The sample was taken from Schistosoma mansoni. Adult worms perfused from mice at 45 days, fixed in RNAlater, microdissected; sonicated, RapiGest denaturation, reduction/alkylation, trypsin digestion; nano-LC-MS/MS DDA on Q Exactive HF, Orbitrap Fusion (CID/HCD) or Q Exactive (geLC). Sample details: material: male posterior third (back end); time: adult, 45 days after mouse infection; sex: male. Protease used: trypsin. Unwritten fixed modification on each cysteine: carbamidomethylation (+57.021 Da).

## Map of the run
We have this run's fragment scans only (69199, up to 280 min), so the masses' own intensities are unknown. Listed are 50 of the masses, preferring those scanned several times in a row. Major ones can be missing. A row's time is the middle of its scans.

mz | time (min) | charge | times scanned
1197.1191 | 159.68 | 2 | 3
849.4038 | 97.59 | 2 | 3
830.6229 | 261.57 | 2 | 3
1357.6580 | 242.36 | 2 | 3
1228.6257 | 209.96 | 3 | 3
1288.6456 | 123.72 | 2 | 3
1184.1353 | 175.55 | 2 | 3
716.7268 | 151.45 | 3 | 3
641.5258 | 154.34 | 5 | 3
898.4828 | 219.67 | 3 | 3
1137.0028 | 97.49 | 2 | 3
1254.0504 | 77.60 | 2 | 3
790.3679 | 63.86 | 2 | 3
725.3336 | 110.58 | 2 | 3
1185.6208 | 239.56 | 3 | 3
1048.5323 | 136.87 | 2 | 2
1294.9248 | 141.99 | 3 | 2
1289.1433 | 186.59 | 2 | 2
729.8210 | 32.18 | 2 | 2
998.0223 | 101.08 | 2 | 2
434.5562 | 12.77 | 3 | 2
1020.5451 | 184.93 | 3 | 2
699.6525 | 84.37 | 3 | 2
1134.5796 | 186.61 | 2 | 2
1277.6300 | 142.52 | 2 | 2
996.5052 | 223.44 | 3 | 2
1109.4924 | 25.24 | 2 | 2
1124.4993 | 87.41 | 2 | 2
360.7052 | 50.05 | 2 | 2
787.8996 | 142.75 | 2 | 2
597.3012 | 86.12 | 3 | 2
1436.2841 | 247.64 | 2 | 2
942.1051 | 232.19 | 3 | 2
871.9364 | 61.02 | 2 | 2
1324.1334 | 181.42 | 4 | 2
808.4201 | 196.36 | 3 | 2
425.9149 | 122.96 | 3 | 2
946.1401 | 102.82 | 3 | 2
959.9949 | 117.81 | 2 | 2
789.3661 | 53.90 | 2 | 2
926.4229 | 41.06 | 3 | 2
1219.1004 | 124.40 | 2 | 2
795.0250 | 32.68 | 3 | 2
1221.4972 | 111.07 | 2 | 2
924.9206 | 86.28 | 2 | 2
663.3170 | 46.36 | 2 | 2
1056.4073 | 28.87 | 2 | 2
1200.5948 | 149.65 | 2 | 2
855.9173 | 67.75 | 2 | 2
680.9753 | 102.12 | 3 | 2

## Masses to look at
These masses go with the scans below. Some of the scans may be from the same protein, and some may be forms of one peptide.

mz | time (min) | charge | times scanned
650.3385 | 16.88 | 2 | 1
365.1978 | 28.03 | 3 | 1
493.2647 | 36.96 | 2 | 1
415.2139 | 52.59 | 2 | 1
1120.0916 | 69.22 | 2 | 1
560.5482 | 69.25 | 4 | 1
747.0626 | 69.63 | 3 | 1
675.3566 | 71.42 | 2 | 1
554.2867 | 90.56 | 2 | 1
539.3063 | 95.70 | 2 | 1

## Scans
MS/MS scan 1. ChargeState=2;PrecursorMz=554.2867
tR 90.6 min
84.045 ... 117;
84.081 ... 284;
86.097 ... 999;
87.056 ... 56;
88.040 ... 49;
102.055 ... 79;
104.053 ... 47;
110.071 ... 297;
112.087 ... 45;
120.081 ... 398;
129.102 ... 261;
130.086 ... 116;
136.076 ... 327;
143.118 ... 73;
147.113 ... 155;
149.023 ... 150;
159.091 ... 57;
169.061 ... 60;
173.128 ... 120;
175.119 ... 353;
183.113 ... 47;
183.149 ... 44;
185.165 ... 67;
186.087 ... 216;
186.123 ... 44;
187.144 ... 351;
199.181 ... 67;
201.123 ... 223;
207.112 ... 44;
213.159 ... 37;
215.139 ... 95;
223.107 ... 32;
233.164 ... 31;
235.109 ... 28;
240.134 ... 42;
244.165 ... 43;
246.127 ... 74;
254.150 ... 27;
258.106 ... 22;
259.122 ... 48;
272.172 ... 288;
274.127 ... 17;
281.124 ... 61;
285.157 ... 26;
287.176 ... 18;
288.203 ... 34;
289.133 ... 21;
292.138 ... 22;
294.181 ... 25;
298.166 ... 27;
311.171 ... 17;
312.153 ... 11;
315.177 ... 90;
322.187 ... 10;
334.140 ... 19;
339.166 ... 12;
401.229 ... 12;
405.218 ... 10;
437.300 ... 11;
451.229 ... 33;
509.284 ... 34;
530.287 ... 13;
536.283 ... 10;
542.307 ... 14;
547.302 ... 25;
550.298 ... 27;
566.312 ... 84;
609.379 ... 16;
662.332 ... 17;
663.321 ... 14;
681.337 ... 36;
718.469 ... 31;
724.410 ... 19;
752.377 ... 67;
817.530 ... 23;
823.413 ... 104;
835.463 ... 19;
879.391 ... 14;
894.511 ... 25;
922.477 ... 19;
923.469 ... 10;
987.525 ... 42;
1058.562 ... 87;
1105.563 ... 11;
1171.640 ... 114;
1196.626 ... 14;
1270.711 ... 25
Best match: ANVAADFIMR - secure, 99%
Source protein: NEDD8-activating enzyme E1 catalytic subunit (G4LWD7)
Peak labels:
mz,ion
86.097,imm. L/I
87.056,imm. N
88.040,imm. D
104.053,imm. M
112.087,imm. R-NH3
120.081,imm. F
169.061,b2-NH3
175.119,y1
186.087,b2
258.106,int. AAD
285.157,b3
289.133,y2-NH3
334.140,int. ADF
339.166,b4-NH3
566.312,y4
681.337,y5
752.377,y6
823.413,y7
922.477,y8

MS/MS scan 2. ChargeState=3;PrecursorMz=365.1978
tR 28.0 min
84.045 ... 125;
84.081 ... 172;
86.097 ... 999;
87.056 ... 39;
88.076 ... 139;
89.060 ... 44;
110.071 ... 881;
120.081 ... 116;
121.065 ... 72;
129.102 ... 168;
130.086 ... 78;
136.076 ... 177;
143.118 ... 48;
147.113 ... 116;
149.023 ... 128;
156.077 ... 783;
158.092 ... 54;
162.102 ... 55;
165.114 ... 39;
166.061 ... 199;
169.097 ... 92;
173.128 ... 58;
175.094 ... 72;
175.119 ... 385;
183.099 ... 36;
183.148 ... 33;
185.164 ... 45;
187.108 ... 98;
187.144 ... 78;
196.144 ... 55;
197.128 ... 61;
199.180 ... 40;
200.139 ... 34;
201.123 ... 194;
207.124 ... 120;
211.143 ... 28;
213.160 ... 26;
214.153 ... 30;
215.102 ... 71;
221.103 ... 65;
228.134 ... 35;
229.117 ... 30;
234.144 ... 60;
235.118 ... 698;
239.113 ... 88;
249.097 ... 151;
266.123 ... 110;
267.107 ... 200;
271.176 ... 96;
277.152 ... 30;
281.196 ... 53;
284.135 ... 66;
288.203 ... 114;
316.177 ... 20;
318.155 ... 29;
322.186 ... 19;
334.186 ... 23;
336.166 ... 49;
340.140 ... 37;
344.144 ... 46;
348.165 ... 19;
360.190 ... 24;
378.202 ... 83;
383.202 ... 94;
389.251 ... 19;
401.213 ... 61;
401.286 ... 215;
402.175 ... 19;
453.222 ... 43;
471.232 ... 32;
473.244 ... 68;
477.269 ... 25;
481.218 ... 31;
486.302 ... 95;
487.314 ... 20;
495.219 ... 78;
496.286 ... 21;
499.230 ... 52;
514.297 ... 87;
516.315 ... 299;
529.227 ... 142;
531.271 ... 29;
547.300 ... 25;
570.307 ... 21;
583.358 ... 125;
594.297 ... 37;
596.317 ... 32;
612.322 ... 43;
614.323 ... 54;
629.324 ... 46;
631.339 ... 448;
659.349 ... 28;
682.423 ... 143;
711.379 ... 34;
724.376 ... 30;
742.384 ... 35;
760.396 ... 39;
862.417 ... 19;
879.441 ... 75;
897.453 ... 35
Best match: VPHTYIVQH - secure, 99%
Source protein: ATP synthase subunit g (G4V9I3)
Peak labels:
mz,ion
84.045,imm. Q-NH3
86.097,imm. L/I
110.071,imm. H
136.076,imm. Y
156.077,y1
197.128,b2
266.123,y2-H2O
267.107,y2-NH3
284.135,y2
316.177,b3-H2O
318.155,int. PHT-H2O
334.186,b3
336.166,int. PHT
360.190,int. TYI-H2O
378.202,int. TYI
383.202,y3
402.175,int. HTY
477.269,int. TYIV
496.286,y4
499.230,int. PHTY
659.349,y5
711.379,b6
742.384,y6-H2O
760.396,y6
879.441,y7-H2O
897.453,y7

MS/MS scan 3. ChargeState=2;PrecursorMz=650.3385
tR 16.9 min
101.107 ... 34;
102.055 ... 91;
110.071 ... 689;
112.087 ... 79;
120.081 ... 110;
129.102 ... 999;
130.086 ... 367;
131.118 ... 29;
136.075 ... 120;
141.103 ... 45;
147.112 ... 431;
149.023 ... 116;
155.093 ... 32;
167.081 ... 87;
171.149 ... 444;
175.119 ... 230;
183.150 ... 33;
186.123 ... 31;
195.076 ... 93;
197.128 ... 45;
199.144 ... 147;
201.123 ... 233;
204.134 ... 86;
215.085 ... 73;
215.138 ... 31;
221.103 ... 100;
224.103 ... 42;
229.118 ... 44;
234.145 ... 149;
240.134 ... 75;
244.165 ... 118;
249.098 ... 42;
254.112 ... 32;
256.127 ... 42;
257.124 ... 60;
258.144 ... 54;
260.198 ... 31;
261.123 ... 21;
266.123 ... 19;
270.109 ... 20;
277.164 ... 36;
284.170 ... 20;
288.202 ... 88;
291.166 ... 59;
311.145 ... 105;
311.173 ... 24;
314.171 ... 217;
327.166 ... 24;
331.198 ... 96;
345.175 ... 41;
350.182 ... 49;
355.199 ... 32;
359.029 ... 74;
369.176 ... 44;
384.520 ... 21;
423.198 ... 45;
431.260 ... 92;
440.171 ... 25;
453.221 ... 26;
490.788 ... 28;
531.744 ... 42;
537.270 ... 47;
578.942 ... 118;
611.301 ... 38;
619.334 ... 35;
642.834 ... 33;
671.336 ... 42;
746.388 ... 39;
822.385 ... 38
Best match: unassigned

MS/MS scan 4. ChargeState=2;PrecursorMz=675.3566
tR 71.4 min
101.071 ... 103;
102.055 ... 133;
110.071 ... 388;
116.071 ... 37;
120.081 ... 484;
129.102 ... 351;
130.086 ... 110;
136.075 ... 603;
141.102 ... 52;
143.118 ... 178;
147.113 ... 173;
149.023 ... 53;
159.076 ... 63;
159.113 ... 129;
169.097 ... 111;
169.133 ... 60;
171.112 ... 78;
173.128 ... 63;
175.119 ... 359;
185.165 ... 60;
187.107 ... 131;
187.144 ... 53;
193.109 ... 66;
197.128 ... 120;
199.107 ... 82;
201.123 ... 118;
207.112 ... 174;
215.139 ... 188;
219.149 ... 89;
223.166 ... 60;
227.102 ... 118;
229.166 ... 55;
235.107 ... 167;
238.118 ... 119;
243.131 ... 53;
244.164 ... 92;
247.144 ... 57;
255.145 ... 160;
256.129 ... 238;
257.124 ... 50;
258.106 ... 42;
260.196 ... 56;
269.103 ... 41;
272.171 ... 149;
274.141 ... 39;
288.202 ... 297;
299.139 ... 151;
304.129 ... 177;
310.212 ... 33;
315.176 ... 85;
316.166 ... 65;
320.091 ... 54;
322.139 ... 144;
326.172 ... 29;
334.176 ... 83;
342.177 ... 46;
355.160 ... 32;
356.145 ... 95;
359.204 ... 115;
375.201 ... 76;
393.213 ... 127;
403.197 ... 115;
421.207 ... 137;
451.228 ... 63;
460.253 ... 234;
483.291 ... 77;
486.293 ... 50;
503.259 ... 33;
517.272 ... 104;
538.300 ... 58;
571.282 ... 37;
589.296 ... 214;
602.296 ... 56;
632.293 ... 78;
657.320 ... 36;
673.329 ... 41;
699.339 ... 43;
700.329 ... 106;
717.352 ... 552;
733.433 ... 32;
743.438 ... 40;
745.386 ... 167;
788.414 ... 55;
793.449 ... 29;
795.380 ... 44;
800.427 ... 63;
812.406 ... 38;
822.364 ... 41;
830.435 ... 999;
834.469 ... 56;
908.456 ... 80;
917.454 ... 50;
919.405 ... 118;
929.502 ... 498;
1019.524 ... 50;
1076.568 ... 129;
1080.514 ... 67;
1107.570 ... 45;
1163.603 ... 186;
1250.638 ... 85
Best match: VSSFVIQETSPR - secure, 99%
Source protein: ATP synthase subunit g (G4V9I3)
Peak labels:
mz,ion
101.071,imm. Q
102.055,imm. E
120.081,imm. F
159.113,a2
169.097,b2-H2O
175.119,y1
187.107,b2
207.112,int. SF-CO
219.149,int. FV-CO
235.107,int. SF
247.144,int. FV
255.145,y2-NH3
256.129,b3-H2O
258.106,int. QE
272.171,y2
274.141,b3
304.129,int. SSF-H2O
316.166,int. SFV-H2O
322.139,int. SSF
334.176,int. SFV
342.177,y3-NH3
359.204,y3
393.213,a4
403.197,b4-H2O
421.207,b4
460.253,y4
571.282,y5-H2O
589.296,y5
699.339,y6-H2O
700.329,y6-NH3
717.352,y6
830.435,y7
929.502,y8
1076.568,y9
1163.603,y10
1250.638,y11

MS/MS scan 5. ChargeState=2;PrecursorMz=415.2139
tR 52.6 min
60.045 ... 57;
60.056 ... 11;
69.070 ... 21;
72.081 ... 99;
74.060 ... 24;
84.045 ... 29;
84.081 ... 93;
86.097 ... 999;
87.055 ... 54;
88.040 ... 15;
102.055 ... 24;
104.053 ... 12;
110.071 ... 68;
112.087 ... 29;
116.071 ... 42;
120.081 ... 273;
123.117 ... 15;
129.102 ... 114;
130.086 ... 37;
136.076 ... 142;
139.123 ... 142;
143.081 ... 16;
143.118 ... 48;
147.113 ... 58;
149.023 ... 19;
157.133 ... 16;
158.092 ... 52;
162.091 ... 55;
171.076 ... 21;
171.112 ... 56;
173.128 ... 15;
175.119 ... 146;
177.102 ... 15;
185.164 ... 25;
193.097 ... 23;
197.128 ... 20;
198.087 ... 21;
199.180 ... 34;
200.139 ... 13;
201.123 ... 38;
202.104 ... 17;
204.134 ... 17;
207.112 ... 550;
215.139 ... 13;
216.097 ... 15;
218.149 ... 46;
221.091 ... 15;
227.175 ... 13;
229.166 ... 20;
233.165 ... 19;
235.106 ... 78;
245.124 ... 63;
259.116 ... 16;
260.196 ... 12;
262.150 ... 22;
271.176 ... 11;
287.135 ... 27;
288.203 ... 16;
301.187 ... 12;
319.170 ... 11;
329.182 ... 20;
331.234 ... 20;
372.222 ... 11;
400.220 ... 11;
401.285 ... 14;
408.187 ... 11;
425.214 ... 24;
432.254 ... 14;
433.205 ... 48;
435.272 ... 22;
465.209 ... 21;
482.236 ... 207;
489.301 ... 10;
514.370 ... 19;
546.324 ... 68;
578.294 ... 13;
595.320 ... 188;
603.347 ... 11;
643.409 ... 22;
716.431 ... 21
Best match: SFLGYSR - secure, 98%
Source protein: ATP synthase subunit g (G4V9I3)
Peak labels:
mz,ion
60.045,a1
86.097,imm. L/I
112.087,imm. R-NH3
120.081,imm. F
136.076,imm. Y
143.118,int. LG-CO
158.092,y1-NH3
171.112,int. LG
175.119,y1
193.097,int. GY-CO
207.112,a2
221.091,int. GY
235.106,b2
245.124,y2-NH3
262.150,y2
408.187,y3-NH3
425.214,y3
465.209,y4-NH3
482.236,y4
578.294,y5-NH3
595.320,y5

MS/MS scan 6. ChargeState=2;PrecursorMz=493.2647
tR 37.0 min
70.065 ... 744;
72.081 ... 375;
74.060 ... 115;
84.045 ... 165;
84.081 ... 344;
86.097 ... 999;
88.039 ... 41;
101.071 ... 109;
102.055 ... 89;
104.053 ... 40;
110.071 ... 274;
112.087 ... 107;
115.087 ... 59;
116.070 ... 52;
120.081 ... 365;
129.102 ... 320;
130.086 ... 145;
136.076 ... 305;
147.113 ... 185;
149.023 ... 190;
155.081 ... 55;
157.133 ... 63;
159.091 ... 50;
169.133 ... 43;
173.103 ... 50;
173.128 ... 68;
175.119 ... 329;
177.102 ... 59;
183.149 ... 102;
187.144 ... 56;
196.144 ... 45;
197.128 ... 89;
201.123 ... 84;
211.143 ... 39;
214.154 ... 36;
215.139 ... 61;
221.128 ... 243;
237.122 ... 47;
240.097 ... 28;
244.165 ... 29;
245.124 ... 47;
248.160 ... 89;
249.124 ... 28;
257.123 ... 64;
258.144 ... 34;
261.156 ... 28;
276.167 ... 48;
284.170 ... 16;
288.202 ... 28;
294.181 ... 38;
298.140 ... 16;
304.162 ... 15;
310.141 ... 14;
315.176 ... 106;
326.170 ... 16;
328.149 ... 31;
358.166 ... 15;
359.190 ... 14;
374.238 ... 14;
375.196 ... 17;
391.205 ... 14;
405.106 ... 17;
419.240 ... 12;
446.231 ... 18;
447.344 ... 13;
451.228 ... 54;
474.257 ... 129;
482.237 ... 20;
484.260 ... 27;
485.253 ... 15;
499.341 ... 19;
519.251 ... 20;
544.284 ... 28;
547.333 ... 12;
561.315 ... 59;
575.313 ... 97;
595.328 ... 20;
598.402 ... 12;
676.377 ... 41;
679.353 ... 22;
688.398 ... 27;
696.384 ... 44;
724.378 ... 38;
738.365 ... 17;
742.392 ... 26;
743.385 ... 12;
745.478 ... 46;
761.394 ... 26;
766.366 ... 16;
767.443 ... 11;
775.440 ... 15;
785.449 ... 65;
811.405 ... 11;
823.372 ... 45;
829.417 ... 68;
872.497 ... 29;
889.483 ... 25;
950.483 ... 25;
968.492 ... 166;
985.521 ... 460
Against scan 5, this peptide measures about 156.10 Da heavier. Recurring here: scan 5's y1, y4 and y5. Moved by the same mass: scan 5's b2 to 391.205 (b3 here).
Best match: RSFLGYSR - secure, 99%
Source protein: ATP synthase subunit g (G4V9I3)
Peak labels:
mz,ion
86.097,imm. L/I
112.087,imm. R-NH3
120.081,imm. F
136.076,imm. Y
175.119,y1
245.124,y2-NH3
391.205,b3
482.237,y4
484.260,parent-H2O^2+
544.284,b5-NH3
561.315,b5
595.328,y5
696.384,a6
724.378,b6
742.392,y6
811.405,b7
829.417,y7
985.521,parent

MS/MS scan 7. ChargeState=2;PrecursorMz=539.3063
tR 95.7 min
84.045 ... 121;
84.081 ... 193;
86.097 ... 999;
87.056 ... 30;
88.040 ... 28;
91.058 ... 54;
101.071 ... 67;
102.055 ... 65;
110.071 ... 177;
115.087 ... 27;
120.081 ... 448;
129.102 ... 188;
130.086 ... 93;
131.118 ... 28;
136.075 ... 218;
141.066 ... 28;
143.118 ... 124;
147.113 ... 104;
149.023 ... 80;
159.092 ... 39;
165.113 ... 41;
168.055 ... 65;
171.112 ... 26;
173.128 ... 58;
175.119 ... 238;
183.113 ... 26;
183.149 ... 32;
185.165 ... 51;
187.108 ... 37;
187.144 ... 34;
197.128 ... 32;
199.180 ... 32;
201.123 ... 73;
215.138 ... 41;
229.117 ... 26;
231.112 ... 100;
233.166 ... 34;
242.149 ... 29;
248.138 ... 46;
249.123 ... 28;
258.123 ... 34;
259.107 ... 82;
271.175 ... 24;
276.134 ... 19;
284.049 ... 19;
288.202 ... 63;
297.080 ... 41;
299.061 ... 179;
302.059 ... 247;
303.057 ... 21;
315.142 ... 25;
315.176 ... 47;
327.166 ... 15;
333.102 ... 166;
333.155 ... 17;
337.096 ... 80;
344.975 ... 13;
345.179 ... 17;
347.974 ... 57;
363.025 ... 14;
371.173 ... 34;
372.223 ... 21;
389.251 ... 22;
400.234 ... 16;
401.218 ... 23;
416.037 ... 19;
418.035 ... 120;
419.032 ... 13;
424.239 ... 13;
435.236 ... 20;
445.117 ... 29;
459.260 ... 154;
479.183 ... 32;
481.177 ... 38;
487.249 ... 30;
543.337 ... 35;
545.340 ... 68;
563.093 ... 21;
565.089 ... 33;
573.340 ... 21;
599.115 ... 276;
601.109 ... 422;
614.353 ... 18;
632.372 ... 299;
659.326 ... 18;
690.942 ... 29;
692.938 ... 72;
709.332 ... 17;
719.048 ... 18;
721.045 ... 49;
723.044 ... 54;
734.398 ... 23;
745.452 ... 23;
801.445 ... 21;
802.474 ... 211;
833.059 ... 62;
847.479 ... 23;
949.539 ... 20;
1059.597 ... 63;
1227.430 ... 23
Best match: QFGISGVTLR - secure, 99%
Source protein: NEDD8-activating enzyme E1 catalytic subunit (G4LWD7)
Peak labels:
mz,ion
84.045,imm. Q-NH3
86.097,imm. L/I
101.071,a1
120.081,imm. F
175.119,y1
248.138,a2
258.123,b2-H2O
259.107,b2-NH3
271.175,y2-NH3
276.134,b2
288.202,y2
315.142,b3-H2O
333.155,b3
345.179,int. SGVT
372.223,y3-NH3
389.251,y3
545.340,y5
632.372,y6
745.452,y7
802.474,y8
949.539,y9

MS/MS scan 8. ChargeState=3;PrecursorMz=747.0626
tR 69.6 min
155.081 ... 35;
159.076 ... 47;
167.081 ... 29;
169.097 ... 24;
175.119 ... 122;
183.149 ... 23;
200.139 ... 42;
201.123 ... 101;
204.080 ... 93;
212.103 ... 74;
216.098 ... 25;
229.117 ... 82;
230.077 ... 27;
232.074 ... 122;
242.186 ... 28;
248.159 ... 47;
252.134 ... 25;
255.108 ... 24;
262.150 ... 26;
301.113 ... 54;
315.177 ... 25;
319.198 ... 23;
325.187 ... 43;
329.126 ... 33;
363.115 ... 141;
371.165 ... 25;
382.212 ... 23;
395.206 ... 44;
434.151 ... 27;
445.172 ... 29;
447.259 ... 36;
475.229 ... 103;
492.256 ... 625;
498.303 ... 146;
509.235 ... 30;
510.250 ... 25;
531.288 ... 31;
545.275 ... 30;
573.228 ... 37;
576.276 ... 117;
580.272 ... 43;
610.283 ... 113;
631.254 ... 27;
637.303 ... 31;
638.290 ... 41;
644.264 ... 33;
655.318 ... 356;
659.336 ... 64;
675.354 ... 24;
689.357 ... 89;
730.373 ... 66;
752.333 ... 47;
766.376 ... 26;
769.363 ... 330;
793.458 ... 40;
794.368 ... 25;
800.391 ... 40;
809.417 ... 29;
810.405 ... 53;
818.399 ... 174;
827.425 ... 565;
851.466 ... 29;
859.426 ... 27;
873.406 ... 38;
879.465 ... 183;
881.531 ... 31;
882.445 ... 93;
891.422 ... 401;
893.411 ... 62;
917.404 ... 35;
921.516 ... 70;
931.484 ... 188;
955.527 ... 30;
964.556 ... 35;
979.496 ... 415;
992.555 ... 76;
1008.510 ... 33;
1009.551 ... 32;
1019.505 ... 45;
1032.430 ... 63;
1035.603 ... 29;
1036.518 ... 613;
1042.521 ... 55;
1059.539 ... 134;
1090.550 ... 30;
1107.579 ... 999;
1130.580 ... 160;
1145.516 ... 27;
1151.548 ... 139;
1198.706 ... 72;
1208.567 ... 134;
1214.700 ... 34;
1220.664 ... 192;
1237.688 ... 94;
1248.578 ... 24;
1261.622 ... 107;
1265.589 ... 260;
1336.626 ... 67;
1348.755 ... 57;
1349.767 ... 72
Best match: VELRPPTQADLKPAM(+15.99)EQATK - secure, 99%
Source protein: ATP synthase subunit g (G4V9I3)
Peak labels:
mz,ion
201.123,a2
229.117,b2
248.159,y2
319.198,y3
445.172,int. PAM(+15.99)E
447.259,y4
498.303,b4
610.283,int. PPTQAD
659.336,y6-CH4SO
730.373,y7-CH4SO
793.458,b7
794.368,y7
827.425,y8-CH4SO
873.406,y8-H2O
891.422,y8
921.516,b8
964.556,a9
992.555,b9
1019.505,y9
1090.550,b10-NH3
1107.579,b10
1220.664,b11
1348.755,b12
1349.767,b12 iso1
Probably mixed in: ASAGGDGPLNYPGYR/2 at m/z 747.85, with b2 159.076, y1 175.119, y3 395.206, y4 492.256, y5 655.318, y6 769.363, y7 882.445, y8 979.496, y9 1036.518, y10 1151.548, y11 1208.567, y12 1265.589, y13 1336.626

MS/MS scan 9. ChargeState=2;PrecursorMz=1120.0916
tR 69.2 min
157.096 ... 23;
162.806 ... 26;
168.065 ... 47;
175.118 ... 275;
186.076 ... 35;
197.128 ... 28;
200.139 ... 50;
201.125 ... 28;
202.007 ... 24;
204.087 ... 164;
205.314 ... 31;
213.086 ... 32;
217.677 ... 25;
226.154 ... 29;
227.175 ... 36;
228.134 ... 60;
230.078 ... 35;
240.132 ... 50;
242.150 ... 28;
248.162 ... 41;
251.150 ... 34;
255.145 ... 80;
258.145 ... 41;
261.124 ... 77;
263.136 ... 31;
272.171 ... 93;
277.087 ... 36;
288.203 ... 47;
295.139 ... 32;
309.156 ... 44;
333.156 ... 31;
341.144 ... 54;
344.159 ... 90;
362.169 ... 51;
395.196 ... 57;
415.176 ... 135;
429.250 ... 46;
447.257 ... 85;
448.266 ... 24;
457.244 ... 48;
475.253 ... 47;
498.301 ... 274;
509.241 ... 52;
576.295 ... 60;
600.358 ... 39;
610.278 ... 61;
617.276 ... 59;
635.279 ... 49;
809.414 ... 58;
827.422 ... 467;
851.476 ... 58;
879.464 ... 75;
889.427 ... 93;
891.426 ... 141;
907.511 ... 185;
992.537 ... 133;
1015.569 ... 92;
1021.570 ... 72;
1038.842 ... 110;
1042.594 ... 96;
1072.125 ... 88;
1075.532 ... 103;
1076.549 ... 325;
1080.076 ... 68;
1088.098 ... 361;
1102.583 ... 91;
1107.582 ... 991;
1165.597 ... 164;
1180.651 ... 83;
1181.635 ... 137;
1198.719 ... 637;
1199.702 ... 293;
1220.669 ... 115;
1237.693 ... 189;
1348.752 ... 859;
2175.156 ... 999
Same neutral mass as scan 8, in a different charge state and at about the same time. Recurring here: scan 8's b4, b9, b10, b11, b12, y2, y4 and y8.
Best match: VELRPPTQADLKPAM(+15.99)EQATK - probable, 90%
Source protein: ATP synthase subunit g (G4V9I3)
Peak labels:
mz,ion
201.125,a2
248.162,y2
429.250,y4-H2O
447.257,y4
498.301,b4
576.295,y5
827.422,y8-CH4SO
891.426,y8
992.537,b9
1088.098,parent-CH4SO^2+
1107.582,b10
1220.669,b11
1348.752,b12

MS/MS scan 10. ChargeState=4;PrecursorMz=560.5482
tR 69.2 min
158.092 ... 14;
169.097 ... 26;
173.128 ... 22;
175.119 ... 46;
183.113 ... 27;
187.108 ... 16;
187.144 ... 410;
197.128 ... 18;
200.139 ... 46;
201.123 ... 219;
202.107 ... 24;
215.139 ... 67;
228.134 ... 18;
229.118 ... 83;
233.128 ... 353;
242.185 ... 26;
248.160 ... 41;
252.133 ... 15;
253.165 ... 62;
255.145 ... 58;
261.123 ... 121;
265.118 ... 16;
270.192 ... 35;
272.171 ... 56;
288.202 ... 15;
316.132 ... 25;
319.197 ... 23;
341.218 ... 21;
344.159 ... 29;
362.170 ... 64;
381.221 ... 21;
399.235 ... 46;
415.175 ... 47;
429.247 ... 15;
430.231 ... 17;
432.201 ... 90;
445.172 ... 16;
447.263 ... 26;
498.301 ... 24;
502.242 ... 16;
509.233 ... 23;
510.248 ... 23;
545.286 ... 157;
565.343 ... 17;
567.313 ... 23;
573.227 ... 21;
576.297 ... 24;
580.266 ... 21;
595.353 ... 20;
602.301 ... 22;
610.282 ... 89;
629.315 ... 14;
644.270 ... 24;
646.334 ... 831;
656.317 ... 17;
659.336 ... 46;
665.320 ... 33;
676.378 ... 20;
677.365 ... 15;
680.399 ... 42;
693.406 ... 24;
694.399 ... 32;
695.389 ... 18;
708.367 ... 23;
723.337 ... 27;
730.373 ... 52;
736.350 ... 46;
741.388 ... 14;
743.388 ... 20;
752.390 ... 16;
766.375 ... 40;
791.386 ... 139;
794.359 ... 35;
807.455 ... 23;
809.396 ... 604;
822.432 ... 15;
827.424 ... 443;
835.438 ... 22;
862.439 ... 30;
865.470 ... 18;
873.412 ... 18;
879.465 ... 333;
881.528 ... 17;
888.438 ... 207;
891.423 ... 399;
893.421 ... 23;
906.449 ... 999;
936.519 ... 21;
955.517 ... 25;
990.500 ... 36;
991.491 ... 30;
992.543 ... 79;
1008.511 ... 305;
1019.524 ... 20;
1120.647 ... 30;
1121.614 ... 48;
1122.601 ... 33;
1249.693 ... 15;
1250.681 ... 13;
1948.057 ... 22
The same neutral mass as scan 8, in a different charge state and at about the same time. Shared peaks include scan 8's b4, b9, y2, y3, y4, y7, y8 and y9.
Best match: VELRPPTQADLKPAM(+15.99)EQATK - secure, 99%
Source protein: ATP synthase subunit g (G4V9I3)
Peak labels:
mz,ion
201.123,a2
229.118,b2
248.160,y2
319.197,y3
362.170,y6^2+
429.247,y4-H2O
430.231,y4-NH3
447.263,y4
498.301,b4
545.286,b10-H2O^2+
576.297,y5
595.353,b5
659.336,y6-CH4SO
723.337,y6
730.373,y7-CH4SO
794.359,y7
827.424,y8-CH4SO
862.439,y16-H2O^2+
873.412,y8-H2O
888.438,b16-NH3^2+
891.423,y8
955.517,y9-CH4SO
992.543,b9
1019.524,y9

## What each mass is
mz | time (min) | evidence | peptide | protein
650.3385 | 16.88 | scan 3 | no label | -
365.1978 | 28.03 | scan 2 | VPHTYIVQH | ATP synthase subunit g (G4V9I3)
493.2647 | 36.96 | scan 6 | RSFLGYSR | ATP synthase subunit g (G4V9I3)
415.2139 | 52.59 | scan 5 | SFLGYSR | ATP synthase subunit g (G4V9I3)
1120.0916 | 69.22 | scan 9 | VELRPPTQADLKPAM(+15.99)EQATK | ATP synthase subunit g (G4V9I3)
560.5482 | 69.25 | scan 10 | VELRPPTQADLKPAM(+15.99)EQATK | ATP synthase subunit g (G4V9I3)
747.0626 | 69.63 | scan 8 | VELRPPTQADLKPAM(+15.99)EQATK | ATP synthase subunit g (G4V9I3)
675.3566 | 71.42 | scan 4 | VSSFVIQETSPR | ATP synthase subunit g (G4V9I3)
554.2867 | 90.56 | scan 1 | ANVAADFIMR | NEDD8-activating enzyme E1 catalytic subunit (G4LWD7)
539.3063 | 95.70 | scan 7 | QFGISGVTLR | NEDD8-activating enzyme E1 catalytic subunit (G4LWD7)

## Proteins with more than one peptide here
- Scans 1 and 7: 2 peptides of NEDD8-activating enzyme E1 catalytic subunit (G4LWD7). These scans cover residues 97-106 and 264-273 of its 436 residues.
- Scans 2, 4, 5, 6, 8, 9 and 10: 5 peptides of ATP synthase subunit g (G4V9I3). These scans cover residues 15-26, 36-55 and 96-112 of its 112 residues.